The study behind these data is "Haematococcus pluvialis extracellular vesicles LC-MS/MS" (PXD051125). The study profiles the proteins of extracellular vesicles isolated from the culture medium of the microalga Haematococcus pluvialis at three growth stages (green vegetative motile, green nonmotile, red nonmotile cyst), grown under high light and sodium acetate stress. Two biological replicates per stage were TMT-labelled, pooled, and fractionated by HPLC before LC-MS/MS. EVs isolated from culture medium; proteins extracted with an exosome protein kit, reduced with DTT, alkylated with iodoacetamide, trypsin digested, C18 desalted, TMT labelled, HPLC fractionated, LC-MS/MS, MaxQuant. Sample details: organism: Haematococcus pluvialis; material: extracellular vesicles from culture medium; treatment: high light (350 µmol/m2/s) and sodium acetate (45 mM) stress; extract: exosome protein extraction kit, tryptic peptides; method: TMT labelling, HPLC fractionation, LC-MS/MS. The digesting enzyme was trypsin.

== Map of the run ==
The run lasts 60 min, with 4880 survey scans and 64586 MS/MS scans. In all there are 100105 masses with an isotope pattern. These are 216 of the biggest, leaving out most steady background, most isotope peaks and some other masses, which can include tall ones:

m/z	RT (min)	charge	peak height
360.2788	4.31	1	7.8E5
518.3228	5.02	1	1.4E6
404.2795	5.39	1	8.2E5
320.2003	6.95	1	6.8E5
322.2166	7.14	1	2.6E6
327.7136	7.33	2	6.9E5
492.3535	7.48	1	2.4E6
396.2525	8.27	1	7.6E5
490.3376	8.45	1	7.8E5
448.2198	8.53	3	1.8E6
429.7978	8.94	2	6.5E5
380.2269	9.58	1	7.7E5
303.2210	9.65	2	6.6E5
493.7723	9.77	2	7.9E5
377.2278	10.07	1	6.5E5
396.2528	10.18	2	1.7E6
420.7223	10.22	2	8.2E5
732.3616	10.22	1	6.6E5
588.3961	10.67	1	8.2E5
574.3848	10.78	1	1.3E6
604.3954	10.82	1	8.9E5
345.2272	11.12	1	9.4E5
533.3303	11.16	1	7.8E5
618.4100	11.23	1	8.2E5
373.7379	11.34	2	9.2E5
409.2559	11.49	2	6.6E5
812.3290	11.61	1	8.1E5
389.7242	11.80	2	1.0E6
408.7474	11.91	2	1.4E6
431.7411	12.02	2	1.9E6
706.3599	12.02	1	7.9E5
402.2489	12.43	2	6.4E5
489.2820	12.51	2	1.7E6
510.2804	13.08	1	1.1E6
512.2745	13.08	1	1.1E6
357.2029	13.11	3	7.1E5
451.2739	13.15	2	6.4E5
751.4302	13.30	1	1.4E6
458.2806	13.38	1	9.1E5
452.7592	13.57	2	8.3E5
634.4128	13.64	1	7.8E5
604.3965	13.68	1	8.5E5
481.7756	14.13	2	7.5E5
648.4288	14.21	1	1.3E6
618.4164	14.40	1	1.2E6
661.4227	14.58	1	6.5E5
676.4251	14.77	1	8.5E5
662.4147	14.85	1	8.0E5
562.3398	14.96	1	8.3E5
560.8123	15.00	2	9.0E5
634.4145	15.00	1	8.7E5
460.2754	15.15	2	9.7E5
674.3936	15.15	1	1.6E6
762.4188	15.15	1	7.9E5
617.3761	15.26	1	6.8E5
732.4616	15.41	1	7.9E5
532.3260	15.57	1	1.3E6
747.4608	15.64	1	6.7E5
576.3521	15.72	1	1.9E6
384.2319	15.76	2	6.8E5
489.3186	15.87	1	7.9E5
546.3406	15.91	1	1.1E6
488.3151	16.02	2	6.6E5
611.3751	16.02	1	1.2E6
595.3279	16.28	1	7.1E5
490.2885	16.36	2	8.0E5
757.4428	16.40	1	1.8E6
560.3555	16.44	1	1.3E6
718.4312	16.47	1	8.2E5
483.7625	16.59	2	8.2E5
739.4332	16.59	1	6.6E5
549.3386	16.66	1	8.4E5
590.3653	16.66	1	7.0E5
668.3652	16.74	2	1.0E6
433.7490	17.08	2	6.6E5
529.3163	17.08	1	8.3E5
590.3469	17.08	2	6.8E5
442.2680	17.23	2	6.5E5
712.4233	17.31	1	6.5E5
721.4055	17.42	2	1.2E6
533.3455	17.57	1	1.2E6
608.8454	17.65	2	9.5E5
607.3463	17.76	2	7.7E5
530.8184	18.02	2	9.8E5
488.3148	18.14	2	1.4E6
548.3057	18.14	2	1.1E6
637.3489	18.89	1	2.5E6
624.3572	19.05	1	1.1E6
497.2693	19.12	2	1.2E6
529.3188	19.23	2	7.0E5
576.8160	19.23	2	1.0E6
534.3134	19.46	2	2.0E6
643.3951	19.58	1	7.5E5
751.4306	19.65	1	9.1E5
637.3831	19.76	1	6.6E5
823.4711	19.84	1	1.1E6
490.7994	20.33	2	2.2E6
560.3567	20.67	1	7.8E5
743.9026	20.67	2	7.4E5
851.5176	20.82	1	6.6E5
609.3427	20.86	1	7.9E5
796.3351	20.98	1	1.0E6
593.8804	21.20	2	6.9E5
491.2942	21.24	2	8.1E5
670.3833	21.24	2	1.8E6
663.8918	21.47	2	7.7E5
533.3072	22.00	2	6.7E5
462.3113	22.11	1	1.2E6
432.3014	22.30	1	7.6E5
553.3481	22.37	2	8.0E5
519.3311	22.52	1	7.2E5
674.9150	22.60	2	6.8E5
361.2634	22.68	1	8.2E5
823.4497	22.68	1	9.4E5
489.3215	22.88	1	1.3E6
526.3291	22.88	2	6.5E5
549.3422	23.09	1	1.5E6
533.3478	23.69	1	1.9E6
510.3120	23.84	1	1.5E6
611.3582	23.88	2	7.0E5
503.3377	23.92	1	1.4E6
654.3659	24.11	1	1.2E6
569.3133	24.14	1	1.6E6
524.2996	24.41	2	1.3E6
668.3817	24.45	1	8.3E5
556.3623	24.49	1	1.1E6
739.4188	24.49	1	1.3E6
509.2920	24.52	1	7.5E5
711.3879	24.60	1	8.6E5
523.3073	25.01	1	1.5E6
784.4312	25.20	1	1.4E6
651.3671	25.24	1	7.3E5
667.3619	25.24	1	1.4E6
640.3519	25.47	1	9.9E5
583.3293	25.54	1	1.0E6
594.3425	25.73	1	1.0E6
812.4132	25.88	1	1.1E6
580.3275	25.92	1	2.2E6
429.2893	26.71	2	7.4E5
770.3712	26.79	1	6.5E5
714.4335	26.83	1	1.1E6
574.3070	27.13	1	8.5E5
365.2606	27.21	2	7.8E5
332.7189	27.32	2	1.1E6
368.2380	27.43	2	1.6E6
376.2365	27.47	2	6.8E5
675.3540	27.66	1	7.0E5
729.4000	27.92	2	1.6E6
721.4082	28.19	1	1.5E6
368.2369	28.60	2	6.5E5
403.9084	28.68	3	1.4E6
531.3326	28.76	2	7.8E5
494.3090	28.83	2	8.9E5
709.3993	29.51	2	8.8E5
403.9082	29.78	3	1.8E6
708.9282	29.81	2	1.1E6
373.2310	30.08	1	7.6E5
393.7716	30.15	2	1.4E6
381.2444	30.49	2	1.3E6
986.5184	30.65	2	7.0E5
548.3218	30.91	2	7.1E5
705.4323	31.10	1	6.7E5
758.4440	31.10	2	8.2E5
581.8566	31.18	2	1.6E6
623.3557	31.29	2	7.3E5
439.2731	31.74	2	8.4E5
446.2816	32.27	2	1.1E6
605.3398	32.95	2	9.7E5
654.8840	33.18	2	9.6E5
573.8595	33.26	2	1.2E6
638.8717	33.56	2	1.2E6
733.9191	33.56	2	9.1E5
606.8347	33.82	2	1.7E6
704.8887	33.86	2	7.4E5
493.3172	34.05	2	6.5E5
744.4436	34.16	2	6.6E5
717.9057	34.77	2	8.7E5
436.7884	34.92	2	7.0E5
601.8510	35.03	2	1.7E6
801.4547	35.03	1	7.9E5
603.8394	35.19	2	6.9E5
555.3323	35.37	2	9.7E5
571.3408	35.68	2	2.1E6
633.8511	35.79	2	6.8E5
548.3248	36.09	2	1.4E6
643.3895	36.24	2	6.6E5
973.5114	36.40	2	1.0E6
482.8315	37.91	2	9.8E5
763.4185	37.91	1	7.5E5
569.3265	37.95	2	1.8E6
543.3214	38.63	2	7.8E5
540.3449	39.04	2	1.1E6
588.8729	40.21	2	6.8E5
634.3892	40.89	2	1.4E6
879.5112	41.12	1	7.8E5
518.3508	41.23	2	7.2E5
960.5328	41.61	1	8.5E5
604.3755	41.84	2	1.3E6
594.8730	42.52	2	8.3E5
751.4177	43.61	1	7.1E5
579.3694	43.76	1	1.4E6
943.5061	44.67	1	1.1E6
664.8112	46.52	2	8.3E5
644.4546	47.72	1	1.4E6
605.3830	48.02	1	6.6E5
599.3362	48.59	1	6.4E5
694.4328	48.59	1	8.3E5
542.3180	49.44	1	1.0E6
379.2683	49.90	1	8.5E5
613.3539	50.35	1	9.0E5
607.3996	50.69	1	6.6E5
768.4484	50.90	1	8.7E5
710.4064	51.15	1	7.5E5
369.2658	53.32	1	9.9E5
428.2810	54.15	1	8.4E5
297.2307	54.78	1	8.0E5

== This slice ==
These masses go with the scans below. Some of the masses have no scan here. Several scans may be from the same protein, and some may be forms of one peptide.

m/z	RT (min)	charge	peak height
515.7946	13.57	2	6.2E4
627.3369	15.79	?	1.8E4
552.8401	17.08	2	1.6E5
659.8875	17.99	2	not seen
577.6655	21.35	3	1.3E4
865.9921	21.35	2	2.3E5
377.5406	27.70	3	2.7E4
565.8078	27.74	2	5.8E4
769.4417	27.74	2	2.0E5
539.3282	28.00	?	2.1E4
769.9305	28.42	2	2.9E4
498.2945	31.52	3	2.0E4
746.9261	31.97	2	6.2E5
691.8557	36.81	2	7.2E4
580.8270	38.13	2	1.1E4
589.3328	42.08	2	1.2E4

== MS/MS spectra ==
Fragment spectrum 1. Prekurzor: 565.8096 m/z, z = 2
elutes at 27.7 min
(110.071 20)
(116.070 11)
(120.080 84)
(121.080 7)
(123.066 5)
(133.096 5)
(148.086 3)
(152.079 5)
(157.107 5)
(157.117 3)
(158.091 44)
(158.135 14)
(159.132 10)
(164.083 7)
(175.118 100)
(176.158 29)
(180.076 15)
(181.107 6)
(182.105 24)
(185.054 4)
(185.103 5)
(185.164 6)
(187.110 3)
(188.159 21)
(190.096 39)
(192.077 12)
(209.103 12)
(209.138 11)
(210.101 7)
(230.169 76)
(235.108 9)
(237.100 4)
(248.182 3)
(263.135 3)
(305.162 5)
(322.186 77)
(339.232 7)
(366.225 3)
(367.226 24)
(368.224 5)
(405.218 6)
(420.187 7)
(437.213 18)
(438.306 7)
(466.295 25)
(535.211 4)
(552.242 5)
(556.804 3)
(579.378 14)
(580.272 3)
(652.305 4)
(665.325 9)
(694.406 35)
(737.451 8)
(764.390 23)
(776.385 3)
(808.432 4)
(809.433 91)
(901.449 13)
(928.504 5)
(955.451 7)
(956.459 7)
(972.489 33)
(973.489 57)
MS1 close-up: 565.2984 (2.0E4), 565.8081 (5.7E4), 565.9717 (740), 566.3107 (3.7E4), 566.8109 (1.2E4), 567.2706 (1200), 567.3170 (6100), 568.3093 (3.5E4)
What it could be:
1) [+229.1629]-HVLDDFR, probability 0.99
Protein: dolichyl-diphosphooligosaccharide--protein glycotransferase (HaLaN_04691, A0A699YH55, Haematococcus lacustris)
Annotated peaks: 110.071 = imm(H); 120.080 = imm(F); 157.107 = y1-H2O; 158.091 = y1-NH3; 175.118 = y1; 230.169 = intact tag; 305.162 = y2-NH3; 322.186 = y2; 339.232 = a1; 367.226 = b1; 405.218 = b5²⁺; 420.187 = y3-NH3; 437.213 = y3; 438.306 = a2; 466.295 = b2; 535.211 = y4-NH3; 552.242 = y4; 556.804 = precursor-H2O²⁺; 579.378 = b3; 665.325 = y5; 694.406 = b4; 764.390 = y6; 809.433 = b5

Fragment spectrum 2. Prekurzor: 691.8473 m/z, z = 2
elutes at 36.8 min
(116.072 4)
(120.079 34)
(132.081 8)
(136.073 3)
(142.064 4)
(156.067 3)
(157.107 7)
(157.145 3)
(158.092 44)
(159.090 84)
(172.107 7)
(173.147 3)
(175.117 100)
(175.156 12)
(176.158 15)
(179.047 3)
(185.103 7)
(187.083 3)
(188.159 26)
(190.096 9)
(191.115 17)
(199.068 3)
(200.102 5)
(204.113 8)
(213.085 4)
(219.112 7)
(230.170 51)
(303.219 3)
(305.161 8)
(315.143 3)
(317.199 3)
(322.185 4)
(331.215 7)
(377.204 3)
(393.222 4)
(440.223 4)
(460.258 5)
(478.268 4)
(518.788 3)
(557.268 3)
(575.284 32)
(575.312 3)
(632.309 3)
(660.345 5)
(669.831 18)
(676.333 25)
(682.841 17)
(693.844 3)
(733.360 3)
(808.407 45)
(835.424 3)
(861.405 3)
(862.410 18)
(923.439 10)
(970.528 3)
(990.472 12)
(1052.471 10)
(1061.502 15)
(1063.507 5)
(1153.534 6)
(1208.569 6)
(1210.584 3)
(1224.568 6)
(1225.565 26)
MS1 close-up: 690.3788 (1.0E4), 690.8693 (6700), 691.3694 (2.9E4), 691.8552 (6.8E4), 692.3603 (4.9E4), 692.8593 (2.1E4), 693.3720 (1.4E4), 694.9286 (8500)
What it could be:
1) [+229.1629]-TEDTWQAFR, probability 0.99
Protein: CBS domain-containing protein (HaLaN_18980, A0A699ZZK2, Haematococcus lacustris)
Annotated peaks: 120.079 = imm(F); 157.107 = y1-H2O; 158.092 = y1-NH3; 159.090 = imm(W); 172.107 = int QA-CO; 175.117 = y1; 191.115 = int AF-CO; 200.102 = int QA; 219.112 = int AF; 230.170 = intact tag; 303.219 = a1; 305.161 = y2-NH3; 315.143 = int WQ; 322.185 = y2; 331.215 = b1; 393.222 = y3; 460.258 = b2; 557.268 = b3-H2O; 575.284 = b3; 676.333 = b4; 682.841 = precursor-H2O²⁺; 808.407 = y6; 862.410 = b5; 923.439 = y7; 990.472 = b6; 1052.471 = y8; 1061.502 = b7; 1208.569 = b8

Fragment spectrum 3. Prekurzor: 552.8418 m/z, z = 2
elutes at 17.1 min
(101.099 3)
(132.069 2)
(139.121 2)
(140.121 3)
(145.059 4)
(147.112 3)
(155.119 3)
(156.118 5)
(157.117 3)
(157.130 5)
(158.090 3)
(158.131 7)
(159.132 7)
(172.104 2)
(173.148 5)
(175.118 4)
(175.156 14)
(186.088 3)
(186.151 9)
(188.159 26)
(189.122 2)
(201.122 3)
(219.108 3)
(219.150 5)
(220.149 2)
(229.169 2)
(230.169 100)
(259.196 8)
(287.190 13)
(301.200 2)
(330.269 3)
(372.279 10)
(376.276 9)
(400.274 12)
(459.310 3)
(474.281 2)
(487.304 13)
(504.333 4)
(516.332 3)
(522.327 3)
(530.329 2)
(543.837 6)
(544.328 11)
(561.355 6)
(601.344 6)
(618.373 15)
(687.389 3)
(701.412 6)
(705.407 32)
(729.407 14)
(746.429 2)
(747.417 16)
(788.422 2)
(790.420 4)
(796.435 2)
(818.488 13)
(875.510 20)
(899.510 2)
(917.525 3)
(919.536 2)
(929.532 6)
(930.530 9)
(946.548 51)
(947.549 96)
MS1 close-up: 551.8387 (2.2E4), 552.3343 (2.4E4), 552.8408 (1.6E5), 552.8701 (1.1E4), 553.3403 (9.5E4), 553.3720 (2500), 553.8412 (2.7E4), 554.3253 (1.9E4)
What it could be:
1) [+229.1629]-GLSGGQK[+229.1629], probability 0.50
2) [+229.1629]-GISGGQK[+229.1629], probability 0.50
The I/L forms fit the peaks equally well.
Protein: ABC transporter domain-containing protein (HaLaN_25905, A0A699ZY14, Haematococcus lacustris)
Annotated peaks under the best match: 230.169 = intact tag; 259.196 = a1; 287.190 = b1; 372.279 = a2; 376.276 = y1; 400.274 = b2; 459.310 = a3; 487.304 = b3; 504.333 = y2; 516.332 = a4; 543.837 = precursor-H2O²⁺; 544.328 = b4; 561.355 = y3; 601.344 = b5; 618.373 = y4; 687.389 = y5-H2O; 701.412 = a6; 705.407 = y5; 729.407 = b6; 818.488 = y6

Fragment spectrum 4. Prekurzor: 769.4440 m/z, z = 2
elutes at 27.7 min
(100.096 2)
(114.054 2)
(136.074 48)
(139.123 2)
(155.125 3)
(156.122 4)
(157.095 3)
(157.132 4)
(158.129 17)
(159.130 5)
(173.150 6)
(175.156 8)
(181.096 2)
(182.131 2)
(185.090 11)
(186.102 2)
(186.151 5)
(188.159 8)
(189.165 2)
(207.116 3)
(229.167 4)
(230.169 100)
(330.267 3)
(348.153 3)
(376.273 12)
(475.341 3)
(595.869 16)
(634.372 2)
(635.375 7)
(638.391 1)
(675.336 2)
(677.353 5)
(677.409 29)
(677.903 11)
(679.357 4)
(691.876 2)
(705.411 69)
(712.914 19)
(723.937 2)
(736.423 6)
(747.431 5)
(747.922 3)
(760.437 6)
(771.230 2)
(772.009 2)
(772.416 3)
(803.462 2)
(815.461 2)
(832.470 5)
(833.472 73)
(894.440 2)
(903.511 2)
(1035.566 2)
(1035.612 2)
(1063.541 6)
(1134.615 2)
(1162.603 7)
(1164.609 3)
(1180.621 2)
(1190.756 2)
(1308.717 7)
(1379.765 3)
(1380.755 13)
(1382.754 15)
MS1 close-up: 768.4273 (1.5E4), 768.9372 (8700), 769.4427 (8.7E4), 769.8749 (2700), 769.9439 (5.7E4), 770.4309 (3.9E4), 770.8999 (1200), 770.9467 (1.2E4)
What it could be:
1) [+42.0106]-AAYK[+229.1629]PTC[+57.0215]VK[+229.1629], probability 0.99
Protein: 40S ribosomal protein S19 (HaLaN_00368, A0A699YDA6, Haematococcus lacustris)
Annotated peaks: 114.054 = b1; 136.074 = imm(Y); 157.095 = a2; 185.090 = b2; 230.169 = intact tag; 348.153 = b3; 376.273 = y1; 475.341 = y2; 595.869 = y6²⁺; 635.375 = y3; 677.409 = y7²⁺; 705.411 = b4; 712.914 = y8²⁺; 736.423 = y4; 760.437 = precursor-H2O²⁺; 815.461 = y5-H2O; 833.472 = y5; 903.511 = b6; 1063.541 = b7; 1134.615 = a8; 1162.603 = b8

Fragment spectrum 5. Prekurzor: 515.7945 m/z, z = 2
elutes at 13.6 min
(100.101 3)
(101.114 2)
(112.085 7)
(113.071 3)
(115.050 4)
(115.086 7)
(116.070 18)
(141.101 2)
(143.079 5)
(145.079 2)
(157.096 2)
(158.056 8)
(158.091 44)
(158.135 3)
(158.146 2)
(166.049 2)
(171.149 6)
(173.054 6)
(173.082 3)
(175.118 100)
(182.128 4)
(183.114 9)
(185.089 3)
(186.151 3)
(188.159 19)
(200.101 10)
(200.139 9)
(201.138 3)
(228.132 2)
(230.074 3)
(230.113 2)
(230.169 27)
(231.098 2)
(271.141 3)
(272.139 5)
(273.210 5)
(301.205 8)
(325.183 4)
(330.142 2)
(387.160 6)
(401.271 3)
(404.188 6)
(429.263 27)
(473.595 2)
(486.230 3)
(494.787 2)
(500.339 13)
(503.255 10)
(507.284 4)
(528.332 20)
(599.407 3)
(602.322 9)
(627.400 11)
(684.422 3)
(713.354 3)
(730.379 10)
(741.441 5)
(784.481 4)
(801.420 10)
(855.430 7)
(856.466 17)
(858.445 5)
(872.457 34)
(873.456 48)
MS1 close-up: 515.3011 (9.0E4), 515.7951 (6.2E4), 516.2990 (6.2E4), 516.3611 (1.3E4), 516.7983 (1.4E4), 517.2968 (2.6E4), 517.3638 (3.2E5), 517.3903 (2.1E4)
What it could be:
1) [+229.1629]-AQVVGGDR, probability 0.99
Protein: PDZ domain-containing protein (HaLaN_10767, A0A699Z5Q6, Haematococcus lacustris)
Annotated peaks: 112.085 = imm(R-NH3); 115.050 = int GG; 157.096 = int VG; 158.091 = y1-NH3; 173.054 = int GD; 175.118 = y1; 200.139 = int QV-CO; 228.132 = int QV; 230.074 = int GGD; 230.169 = intact tag; 273.210 = a1; 301.205 = b1; 330.142 = y3-NH3; 387.160 = y4-NH3; 401.271 = a2; 404.188 = y4; 429.263 = b2; 486.230 = y5-NH3; 500.339 = a3; 503.255 = y5; 507.284 = precursor-NH3²⁺; 528.332 = b3; 599.407 = a4; 602.322 = y6; 627.400 = b4; 684.422 = b5; 713.354 = y7-NH3; 730.379 = y7; 741.441 = b6; 856.466 = b7

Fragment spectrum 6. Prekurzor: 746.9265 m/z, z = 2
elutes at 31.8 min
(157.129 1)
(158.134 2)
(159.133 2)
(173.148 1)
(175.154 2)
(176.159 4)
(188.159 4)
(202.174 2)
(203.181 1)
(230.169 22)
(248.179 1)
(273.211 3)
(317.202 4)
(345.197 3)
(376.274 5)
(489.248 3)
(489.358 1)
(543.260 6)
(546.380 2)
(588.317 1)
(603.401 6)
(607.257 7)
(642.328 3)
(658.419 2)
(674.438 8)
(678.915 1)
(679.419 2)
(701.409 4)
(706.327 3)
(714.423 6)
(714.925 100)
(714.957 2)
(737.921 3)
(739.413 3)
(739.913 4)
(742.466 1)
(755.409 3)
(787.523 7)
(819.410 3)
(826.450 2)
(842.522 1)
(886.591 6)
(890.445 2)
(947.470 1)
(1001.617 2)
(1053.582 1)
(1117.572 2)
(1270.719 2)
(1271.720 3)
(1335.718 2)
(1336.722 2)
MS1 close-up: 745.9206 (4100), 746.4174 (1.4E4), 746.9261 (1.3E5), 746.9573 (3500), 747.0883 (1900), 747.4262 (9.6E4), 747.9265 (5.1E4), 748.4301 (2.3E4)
What it could be:
1) [+229.1629]-DM[+15.9949]DVIAGGIK[+229.1629], probability 0.99
Protein: 40S ribosomal protein S19 (HaLaN_00368, A0A699YDA6, Haematococcus lacustris)
Annotated peaks: 230.169 = intact tag; 317.202 = a1; 345.197 = b1; 376.274 = y1; 489.358 = y2; 543.260 = b3-CH4SO; 546.380 = y3; 603.401 = y4; 607.257 = b3; 642.328 = b4-CH4SO; 674.438 = y5; 706.327 = b4; 714.925 = precursor-CH4SO²⁺; 737.921 = precursor-H2O²⁺; 755.409 = b5-CH4SO; 787.523 = y6; 819.410 = b5; 826.450 = b6-CH4SO; 886.591 = y7; 890.445 = b6; 947.470 = b7; 1001.617 = y8; 1053.582 = b9-CH4SO; 1117.572 = b9

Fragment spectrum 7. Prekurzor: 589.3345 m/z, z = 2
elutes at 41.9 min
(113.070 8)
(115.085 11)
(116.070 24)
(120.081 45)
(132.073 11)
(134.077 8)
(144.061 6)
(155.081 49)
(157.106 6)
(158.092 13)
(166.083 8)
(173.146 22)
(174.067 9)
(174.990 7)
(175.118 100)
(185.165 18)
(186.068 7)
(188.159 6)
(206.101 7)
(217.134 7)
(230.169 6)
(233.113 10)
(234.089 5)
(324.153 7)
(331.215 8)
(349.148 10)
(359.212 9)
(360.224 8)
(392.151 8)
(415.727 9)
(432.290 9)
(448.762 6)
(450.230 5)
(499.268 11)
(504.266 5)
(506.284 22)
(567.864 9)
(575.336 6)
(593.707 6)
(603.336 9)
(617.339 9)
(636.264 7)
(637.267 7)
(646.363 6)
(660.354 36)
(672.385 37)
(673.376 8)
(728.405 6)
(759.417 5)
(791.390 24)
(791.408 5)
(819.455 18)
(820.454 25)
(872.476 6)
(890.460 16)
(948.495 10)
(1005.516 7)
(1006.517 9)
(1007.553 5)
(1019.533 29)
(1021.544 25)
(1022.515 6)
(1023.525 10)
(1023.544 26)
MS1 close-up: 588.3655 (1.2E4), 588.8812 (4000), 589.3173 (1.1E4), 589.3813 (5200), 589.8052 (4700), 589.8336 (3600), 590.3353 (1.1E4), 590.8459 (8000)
What it could be:
1) [+229.1629]-EFPGMVLR, probability 0.99
Protein: PsbP domain-containing protein (HaLaN_24090, A0A6A0A0Z0, Haematococcus lacustris)
Annotated peaks: 120.081 = imm(F); 158.092 = y1-NH3; 175.118 = y1; 230.169 = intact tag; 331.215 = a1; 359.212 = b1; 506.284 = b2; 575.336 = y5; 603.336 = b3; 660.354 = b4; 672.385 = y6; 791.390 = b5; 819.455 = y7; 890.460 = b6

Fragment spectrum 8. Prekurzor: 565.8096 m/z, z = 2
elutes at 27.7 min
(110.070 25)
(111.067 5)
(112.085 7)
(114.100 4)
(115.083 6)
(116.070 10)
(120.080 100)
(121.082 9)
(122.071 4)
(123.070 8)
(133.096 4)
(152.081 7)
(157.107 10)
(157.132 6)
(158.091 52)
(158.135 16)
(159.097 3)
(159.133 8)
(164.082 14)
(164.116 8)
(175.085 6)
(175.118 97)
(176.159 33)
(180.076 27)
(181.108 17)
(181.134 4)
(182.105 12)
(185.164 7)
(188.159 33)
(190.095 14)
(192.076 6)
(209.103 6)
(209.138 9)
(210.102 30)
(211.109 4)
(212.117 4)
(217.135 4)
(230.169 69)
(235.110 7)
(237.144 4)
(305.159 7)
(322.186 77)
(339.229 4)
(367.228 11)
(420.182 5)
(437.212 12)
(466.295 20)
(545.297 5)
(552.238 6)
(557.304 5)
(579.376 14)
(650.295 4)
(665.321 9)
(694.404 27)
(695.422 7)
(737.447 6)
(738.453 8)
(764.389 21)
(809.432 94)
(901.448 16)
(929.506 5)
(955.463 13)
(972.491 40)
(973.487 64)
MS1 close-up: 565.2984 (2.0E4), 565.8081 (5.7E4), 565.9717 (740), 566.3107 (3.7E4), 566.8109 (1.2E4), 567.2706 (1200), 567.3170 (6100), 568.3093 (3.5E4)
The same precursor as scan 1 and at about the same time. Recurring here: that scan's b4, b5, y1, y2, y3, y4, y5 and y6.
What it could be:
1) [+229.1629]-HVLDDFR, probability 0.99
Protein: dolichyl-diphosphooligosaccharide--protein glycotransferase (HaLaN_04691, A0A699YH55, Haematococcus lacustris)
Annotated peaks: 110.070 = imm(H); 112.085 = imm(R-NH3); 120.080 = imm(F); 121.082 = imm(F) 13C; 157.107 = y1-H2O; 158.091 = y1-NH3; 175.118 = y1; 230.169 = intact tag; 305.159 = y2-NH3; 322.186 = y2; 339.229 = a1; 367.228 = b1; 420.182 = y3-NH3; 437.212 = y3; 466.295 = b2; 552.238 = y4; 579.376 = b3; 665.321 = y5; 694.404 = b4; 764.389 = y6; 809.432 = b5

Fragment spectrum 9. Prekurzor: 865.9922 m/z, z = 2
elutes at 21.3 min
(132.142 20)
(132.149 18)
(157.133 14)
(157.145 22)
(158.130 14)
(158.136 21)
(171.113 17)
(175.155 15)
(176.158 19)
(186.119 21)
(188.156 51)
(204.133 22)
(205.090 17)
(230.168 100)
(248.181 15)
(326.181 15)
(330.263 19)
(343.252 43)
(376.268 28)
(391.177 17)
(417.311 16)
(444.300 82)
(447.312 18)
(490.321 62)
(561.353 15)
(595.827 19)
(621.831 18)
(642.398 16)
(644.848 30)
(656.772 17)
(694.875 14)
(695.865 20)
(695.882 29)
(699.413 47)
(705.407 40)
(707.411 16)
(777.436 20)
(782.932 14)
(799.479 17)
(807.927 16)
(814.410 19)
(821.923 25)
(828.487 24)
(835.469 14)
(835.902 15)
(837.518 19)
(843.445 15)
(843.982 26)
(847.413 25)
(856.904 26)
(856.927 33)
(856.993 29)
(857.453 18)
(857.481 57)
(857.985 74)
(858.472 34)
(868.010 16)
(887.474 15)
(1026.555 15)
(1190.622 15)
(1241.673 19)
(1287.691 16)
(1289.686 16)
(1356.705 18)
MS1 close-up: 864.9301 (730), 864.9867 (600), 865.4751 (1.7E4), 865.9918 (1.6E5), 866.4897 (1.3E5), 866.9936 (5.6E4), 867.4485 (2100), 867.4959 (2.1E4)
What it could be:
1) [+229.1629]-LTPTGQQAGSANK[+229.1629], probability 0.99
Protein: ABC transporter domain-containing protein (HaLaN_25905, A0A699ZY14, Haematococcus lacustris)
Annotated peaks: 230.168 = intact tag; 343.252 = b1; 444.300 = b2; 490.321 = y2; 561.353 = y3; 595.827 = y10²⁺; 642.398 = b4; 694.875 = y12²⁺; 699.413 = b5; 705.407 = y5; 856.993 = precursor-H2O²⁺; 857.481 = precursor-NH3²⁺; 857.985 = precursor-NH3²⁺ 13C; 887.474 = y7-NH3; 1190.622 = y10; 1241.673 = b11; 1287.691 = y11

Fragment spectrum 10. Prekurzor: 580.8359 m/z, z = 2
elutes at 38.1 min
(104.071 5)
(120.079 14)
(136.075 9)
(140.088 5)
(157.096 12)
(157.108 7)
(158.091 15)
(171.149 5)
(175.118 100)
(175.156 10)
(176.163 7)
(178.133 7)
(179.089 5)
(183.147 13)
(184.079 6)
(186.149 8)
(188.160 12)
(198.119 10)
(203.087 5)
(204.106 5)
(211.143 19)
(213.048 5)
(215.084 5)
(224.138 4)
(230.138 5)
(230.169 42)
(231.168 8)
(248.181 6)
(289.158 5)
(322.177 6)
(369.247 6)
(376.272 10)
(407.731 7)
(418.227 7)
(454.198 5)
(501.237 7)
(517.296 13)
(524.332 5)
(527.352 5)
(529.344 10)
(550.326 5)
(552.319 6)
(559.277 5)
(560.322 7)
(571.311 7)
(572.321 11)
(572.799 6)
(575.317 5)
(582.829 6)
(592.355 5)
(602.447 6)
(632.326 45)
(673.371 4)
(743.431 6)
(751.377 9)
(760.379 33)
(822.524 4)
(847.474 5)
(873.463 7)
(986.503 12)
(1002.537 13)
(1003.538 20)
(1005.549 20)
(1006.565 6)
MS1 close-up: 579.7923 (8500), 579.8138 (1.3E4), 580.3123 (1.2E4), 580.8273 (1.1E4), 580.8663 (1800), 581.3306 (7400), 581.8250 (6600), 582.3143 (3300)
What it could be:
1) [+229.1629]-GMVDQILR, probability 0.98
Protein: PDZ domain-containing protein (HaLaN_10767, A0A699Z5Q6, Haematococcus lacustris)
Annotated peaks: 157.108 = y1-H2O; 158.091 = y1-NH3; 175.118 = y1; 230.169 = intact tag; 418.227 = b2; 517.296 = b3; 529.344 = y4; 572.321 = precursor-NH3²⁺; 632.326 = b4; 743.431 = y6; 760.379 = b5; 873.463 = b6

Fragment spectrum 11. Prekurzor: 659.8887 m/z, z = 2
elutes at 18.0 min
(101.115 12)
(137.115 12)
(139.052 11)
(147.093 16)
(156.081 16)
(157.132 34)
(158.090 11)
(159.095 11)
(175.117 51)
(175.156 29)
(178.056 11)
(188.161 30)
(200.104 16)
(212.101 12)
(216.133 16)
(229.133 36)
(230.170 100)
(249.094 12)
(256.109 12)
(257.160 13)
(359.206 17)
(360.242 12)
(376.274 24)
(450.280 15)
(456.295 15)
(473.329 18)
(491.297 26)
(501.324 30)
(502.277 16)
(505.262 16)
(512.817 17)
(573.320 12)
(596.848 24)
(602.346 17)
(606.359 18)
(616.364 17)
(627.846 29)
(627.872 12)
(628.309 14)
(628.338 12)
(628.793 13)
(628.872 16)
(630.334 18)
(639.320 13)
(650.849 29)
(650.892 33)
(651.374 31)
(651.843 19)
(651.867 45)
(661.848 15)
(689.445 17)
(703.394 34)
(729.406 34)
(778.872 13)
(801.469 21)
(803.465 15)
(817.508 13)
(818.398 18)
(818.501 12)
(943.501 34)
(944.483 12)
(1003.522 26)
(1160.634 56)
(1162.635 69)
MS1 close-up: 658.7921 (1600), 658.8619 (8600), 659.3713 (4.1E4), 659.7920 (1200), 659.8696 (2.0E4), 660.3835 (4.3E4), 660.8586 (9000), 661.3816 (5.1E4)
What it could be:
1) [+229.1629]-GSQQVVDK[+229.1629], probability 0.50
Protein: Uncharacterized protein (HaLaN_16905, A0A699ZN03, Haematococcus lacustris), if the peptide is right
Annotated peaks: 230.170 = intact tag; 376.274 = y1; 491.297 = y2; 502.277 = b3; 602.346 = a4; 630.334 = b4; 650.892 = precursor-H2O²⁺; 651.374 = precursor-NH3²⁺; 689.445 = y4; 729.406 = b5; 817.508 = y5; 943.501 = b7

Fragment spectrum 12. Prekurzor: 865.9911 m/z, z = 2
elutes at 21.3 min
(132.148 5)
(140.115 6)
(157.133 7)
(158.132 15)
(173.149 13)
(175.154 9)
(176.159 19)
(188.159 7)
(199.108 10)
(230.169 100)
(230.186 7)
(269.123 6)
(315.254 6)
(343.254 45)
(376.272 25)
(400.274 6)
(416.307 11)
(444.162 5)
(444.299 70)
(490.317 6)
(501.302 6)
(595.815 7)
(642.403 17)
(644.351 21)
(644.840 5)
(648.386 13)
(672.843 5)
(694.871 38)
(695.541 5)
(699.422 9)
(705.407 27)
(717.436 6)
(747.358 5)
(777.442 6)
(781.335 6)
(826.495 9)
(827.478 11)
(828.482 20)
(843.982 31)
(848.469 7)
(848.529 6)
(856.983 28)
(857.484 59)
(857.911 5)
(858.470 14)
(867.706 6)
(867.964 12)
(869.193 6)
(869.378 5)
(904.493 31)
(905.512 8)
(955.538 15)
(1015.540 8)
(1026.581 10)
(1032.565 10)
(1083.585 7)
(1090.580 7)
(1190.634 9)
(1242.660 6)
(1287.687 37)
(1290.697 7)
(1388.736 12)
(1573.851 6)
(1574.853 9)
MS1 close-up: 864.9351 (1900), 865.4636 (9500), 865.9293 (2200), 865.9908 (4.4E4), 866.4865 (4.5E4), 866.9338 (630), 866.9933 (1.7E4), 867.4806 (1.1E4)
The same precursor as scan 9 and at about the same time. The peaks in common include scan 9's b4, b5, y2, y5, y10, y10²⁺, y11 and y12²⁺.
What it could be:
1) [+229.1629]-LTPTGQQAGSANK[+229.1629], probability 0.99
Protein: ABC transporter domain-containing protein (HaLaN_25905, A0A699ZY14, Haematococcus lacustris)
Annotated peaks: 199.108 = int TP; 230.169 = intact tag; 315.254 = a1; 343.254 = b1; 376.272 = y1; 416.307 = a2; 444.299 = b2; 490.317 = y2; 595.815 = y10²⁺; 642.403 = b4; 644.351 = y11²⁺; 648.386 = y4; 694.871 = y12²⁺; 699.422 = b5; 705.407 = y5; 827.478 = b6; 856.983 = precursor-H2O²⁺; 857.484 = precursor-NH3²⁺; 904.493 = y7; 955.538 = b7; 1015.540 = y8-NH3; 1026.581 = b8; 1032.565 = y8; 1083.585 = b9; 1190.634 = y10; 1287.687 = y11; 1388.736 = y12

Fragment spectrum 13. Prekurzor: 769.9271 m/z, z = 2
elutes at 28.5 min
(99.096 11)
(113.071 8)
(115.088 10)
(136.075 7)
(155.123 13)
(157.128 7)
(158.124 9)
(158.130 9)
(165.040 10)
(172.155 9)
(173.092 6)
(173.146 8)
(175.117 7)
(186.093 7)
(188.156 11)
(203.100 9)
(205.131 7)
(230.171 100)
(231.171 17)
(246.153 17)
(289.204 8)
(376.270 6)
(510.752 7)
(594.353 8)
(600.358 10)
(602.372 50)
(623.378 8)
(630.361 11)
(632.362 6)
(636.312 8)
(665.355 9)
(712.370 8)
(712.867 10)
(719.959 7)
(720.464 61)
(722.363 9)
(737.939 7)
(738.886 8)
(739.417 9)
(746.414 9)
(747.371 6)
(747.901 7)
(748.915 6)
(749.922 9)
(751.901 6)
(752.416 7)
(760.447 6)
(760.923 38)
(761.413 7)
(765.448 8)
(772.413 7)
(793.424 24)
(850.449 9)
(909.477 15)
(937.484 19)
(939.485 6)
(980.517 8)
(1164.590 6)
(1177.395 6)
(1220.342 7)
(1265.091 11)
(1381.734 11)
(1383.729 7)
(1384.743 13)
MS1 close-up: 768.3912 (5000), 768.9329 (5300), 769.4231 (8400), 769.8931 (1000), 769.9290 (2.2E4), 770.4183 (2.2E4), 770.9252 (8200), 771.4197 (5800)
What it could be:
1) [+229.1629]-SIEAYGSPEK[+229.1629], probability 0.99
Protein: PsbP domain-containing protein (HaLaN_24090, A0A6A0A0Z0, Haematococcus lacustris)
Annotated peaks: 136.075 = imm(Y); 289.204 = a1; 376.270 = y1; 602.372 = y3; 630.361 = b4; 746.414 = y5; 760.923 = precursor-H2O²⁺; 761.413 = precursor-NH3²⁺; 793.424 = b5; 850.449 = b6; 909.477 = y6; 937.484 = b7; 980.517 = y7

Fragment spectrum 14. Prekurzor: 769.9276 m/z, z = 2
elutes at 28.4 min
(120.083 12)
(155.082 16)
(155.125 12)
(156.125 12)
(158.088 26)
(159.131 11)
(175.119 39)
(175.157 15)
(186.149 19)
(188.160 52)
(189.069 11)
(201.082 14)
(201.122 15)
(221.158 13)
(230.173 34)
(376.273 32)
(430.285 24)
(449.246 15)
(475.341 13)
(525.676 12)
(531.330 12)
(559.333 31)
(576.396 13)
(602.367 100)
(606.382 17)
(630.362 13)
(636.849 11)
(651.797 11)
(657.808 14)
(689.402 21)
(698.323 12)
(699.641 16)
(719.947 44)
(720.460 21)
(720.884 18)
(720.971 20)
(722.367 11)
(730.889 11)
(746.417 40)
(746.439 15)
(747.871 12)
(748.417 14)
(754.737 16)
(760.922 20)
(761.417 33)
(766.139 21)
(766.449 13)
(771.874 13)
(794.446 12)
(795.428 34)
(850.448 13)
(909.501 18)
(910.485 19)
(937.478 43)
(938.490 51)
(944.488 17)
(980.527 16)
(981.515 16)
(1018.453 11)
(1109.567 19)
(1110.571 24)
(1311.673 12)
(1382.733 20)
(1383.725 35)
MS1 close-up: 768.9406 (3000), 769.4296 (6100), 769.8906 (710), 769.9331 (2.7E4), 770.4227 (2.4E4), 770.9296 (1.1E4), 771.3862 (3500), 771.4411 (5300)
The same precursor as scan 13 and at about the same time. The peaks in common include scan 13's b4, b6, b7, y1, y3, y5 and y7.
What it could be:
1) [+229.1629]-SIEAYGSPEK[+229.1629], probability 0.99
Protein: PsbP domain-containing protein (HaLaN_24090, A0A6A0A0Z0, Haematococcus lacustris)
Annotated peaks: 376.273 = y1; 430.285 = b2; 531.330 = a3; 559.333 = b3; 602.367 = y3; 630.362 = b4; 689.402 = y4; 746.417 = y5; 760.922 = precursor-H2O²⁺; 761.417 = precursor-NH3²⁺; 850.448 = b6; 909.501 = y6; 937.478 = b7; 980.527 = y7; 1109.567 = y8; 1110.571 = y8 13C

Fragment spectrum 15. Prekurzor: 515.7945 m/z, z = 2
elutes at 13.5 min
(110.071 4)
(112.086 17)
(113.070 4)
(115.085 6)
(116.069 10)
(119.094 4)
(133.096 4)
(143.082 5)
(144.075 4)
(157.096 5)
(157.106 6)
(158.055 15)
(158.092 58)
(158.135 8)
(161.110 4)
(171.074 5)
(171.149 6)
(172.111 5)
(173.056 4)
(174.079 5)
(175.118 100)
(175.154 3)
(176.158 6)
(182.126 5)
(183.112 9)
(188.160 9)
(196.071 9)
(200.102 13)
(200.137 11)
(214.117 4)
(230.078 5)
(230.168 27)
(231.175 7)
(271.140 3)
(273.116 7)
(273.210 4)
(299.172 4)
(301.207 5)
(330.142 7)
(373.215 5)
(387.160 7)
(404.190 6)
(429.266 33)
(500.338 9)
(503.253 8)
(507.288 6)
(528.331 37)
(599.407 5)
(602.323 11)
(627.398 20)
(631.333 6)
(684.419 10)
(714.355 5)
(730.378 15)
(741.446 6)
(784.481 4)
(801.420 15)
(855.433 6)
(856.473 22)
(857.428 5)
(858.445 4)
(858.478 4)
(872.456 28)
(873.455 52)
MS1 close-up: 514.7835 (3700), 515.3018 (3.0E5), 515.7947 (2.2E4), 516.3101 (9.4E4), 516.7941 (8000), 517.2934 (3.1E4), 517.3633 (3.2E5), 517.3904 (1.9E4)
Same precursor as scan 5 and at about the same time. The peaks in common include scan 5's b5, b6, b7, y1, y4, y5, y6 and y7.
What it could be:
1) [+229.1629]-AQVVGGDR, probability 0.99
Protein: PDZ domain-containing protein (HaLaN_10767, A0A699Z5Q6, Haematococcus lacustris)
Annotated peaks: 112.086 = imm(R-NH3); 157.096 = int VG; 157.106 = y1-H2O; 158.092 = y1-NH3; 173.056 = int GD; 175.118 = y1; 214.117 = int VGG; 230.078 = int GGD; 230.168 = intact tag; 273.116 = y2-NH3; 273.210 = a1; 301.207 = b1; 330.142 = y3-NH3; 387.160 = y4-NH3; 404.190 = y4; 429.266 = b2; 500.338 = a3; 503.253 = y5; 507.288 = precursor-NH3²⁺; 528.331 = b3; 599.407 = a4; 602.323 = y6; 627.398 = b4; 684.419 = b5; 730.378 = y7; 741.446 = b6; 856.473 = b7

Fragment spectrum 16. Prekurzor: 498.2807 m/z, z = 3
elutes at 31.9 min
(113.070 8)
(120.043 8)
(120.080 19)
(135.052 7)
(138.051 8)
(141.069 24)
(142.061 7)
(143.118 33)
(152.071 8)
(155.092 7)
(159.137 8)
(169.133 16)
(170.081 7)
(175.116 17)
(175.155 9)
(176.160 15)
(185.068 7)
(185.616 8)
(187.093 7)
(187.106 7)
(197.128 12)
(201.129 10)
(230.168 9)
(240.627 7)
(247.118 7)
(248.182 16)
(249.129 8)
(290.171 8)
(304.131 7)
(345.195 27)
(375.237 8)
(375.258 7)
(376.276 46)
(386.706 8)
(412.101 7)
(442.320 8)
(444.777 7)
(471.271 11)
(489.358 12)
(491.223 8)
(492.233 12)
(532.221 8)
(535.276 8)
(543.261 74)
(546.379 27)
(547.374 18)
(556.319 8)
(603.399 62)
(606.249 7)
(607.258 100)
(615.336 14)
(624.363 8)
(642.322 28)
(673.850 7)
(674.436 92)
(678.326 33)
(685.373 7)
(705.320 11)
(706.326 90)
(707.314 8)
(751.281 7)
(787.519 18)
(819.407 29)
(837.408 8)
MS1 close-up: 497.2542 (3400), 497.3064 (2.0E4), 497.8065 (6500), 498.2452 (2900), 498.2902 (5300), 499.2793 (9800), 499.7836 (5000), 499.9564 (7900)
Same neutral mass as scan 6, in a different charge state and at about the same time. The peaks in common include that scan's b4, b5, y1, y2, y3, y4, y5 and y6.
What it could be:
1) [+229.1629]-DM[+15.9949]DVIAGGIK[+229.1629], probability 0.90
Protein: 40S ribosomal protein S19 (HaLaN_00368, A0A699YDA6, Haematococcus lacustris)
Annotated peaks: 230.168 = intact tag; 345.195 = b1; 376.276 = y1; 489.358 = y2; 492.233 = b2; 543.261 = b3-CH4SO; 546.379 = y3; 603.399 = y4; 607.258 = b3; 642.322 = b4-CH4SO; 674.436 = y5; 678.326 = a4; 706.326 = b4; 787.519 = y6; 819.407 = b5

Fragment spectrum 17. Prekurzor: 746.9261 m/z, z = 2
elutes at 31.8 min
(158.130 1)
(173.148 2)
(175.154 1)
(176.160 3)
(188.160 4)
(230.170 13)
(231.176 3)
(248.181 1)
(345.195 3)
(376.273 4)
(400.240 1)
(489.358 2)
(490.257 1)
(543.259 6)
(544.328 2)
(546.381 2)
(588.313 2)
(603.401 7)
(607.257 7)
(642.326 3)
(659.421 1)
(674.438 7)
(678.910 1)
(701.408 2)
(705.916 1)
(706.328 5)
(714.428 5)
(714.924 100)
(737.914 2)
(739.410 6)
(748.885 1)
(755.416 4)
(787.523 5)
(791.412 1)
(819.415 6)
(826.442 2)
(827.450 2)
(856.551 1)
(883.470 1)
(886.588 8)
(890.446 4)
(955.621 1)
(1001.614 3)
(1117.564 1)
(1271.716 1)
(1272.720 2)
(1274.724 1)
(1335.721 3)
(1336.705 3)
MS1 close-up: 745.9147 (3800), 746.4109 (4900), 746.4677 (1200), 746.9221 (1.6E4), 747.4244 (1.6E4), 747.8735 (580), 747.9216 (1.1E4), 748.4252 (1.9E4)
Same precursor as scan 6 and at about the same time. Shared peaks include scan 6's y1, y2, y3, y4, y5, y6, y7 and y8.
What it could be:
1) [+229.1629]-DM[+15.9949]DVIAGGIK[+229.1629], probability 0.99
Protein: 40S ribosomal protein S19 (HaLaN_00368, A0A699YDA6, Haematococcus lacustris)
Annotated peaks: 230.170 = intact tag; 345.195 = b1; 376.273 = y1; 489.358 = y2; 543.259 = b3-CH4SO; 546.381 = y3; 603.401 = y4; 607.257 = b3; 642.326 = b4-CH4SO; 674.438 = y5; 706.328 = b4; 714.924 = precursor-CH4SO²⁺; 737.914 = precursor-H2O²⁺; 755.416 = b5-CH4SO; 787.523 = y6; 791.412 = a5; 819.415 = b5; 883.470 = b7-CH4SO; 886.588 = y7; 890.446 = b6; 1001.614 = y8; 1117.564 = b9

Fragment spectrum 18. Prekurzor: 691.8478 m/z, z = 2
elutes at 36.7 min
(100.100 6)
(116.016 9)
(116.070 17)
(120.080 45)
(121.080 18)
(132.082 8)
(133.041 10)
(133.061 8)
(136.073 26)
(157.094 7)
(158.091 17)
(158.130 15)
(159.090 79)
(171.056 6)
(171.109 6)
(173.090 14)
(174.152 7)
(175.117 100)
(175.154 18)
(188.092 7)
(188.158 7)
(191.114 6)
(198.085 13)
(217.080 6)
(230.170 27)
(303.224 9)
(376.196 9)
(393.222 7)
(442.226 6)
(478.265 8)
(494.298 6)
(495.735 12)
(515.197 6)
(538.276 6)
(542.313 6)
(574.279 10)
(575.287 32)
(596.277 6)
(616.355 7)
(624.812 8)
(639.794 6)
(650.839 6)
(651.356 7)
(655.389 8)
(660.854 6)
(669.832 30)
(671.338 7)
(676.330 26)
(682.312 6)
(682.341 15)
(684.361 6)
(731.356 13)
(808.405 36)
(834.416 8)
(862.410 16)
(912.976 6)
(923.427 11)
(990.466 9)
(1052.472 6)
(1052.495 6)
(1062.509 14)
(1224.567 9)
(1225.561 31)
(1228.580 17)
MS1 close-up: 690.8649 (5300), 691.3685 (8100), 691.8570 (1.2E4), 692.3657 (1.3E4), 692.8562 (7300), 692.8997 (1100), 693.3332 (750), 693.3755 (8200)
The same precursor as scan 2 and at about the same time. Shared peaks include scan 2's b4, b5, b6, y1, y3, y6, y7 and y8.
What it could be:
1) [+229.1629]-TEDTWQAFR, probability 0.99
Protein: CBS domain-containing protein (HaLaN_18980, A0A699ZZK2, Haematococcus lacustris)
Annotated peaks: 120.080 = imm(F); 158.091 = y1-NH3; 159.090 = imm(W); 175.117 = y1; 217.080 = int DT; 230.170 = intact tag; 303.224 = a1; 376.196 = y3-NH3; 393.222 = y3; 575.287 = b3; 676.330 = b4; 808.405 = y6; 834.416 = a5; 862.410 = b5; 923.427 = y7; 990.466 = b6; 1052.472 = y8

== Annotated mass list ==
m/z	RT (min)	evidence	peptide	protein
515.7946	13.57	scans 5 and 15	[+229.1629]-AQVVGGDR	PDZ domain-containing protein (A0A699Z5Q6)
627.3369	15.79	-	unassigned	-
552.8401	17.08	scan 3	[+229.1629]-GLSGGQK[+229.1629] (I or L uncertain)	ABC transporter domain-containing protein (A0A699ZY14)
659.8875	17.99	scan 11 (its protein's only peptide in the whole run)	[+229.1629]-GSQQVVDK[+229.1629] (uncertain)	Uncharacterized protein (A0A699ZN03), if the peptide is right (rests on one peptide)
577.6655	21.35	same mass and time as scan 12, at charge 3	[+229.1629]-LTPTGQQAGSANK[+229.1629]	ABC transporter domain-containing protein (A0A699ZY14)
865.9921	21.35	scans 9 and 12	[+229.1629]-LTPTGQQAGSANK[+229.1629]	ABC transporter domain-containing protein (A0A699ZY14)
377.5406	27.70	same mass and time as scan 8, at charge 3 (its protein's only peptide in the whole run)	[+229.1629]-HVLDDFR	dolichyl-diphosphooligosaccharide--protein glycotransferase (A0A699YH55) (rests on one peptide)
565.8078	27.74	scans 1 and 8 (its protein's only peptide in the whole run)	[+229.1629]-HVLDDFR	dolichyl-diphosphooligosaccharide--protein glycotransferase (A0A699YH55) (rests on one peptide)
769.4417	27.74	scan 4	[+42.0106]-AAYK[+229.1629]PTC[+57.0215]VK[+229.1629]	40S ribosomal protein S19 (A0A699YDA6)
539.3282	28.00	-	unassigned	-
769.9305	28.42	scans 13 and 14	[+229.1629]-SIEAYGSPEK[+229.1629]	PsbP domain-containing protein (A0A6A0A0Z0)
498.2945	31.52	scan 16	[+229.1629]-DM[+15.9949]DVIAGGIK[+229.1629]	40S ribosomal protein S19 (A0A699YDA6)
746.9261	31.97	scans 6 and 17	[+229.1629]-DM[+15.9949]DVIAGGIK[+229.1629]	40S ribosomal protein S19 (A0A699YDA6)
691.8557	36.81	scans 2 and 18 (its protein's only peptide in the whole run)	[+229.1629]-TEDTWQAFR	CBS domain-containing protein (A0A699ZZK2) (rests on one peptide)
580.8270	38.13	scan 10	[+229.1629]-GMVDQILR	PDZ domain-containing protein (A0A699Z5Q6)
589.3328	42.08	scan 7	[+229.1629]-EFPGMVLR	PsbP domain-containing protein (A0A6A0A0Z0)

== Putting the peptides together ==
- Scans 3, 9 and 12: 2 peptides of ABC transporter domain-containing protein (HaLaN_25905, A0A699ZY14, Haematococcus lacustris). These scans cover residues 42-48 and 117-129 of its 187 residues.
- Scans 4, 6, 16 and 17: 2 peptides of 40S ribosomal protein S19 (HaLaN_00368, A0A699YDA6, Haematococcus lacustris). These scans cover residues 2-10 and 135-144 of its 150 residues.
- Scans 5, 10 and 15: 2 peptides of PDZ domain-containing protein (HaLaN_10767, A0A699Z5Q6, Haematococcus lacustris). These scans cover residues 85-92 and 224-231 of its 360 residues.
- Scans 7, 13 and 14: 2 peptides of PsbP domain-containing protein (HaLaN_24090, A0A6A0A0Z0, Haematococcus lacustris). These scans cover residues 104-111 and 133-142 of its 170 residues.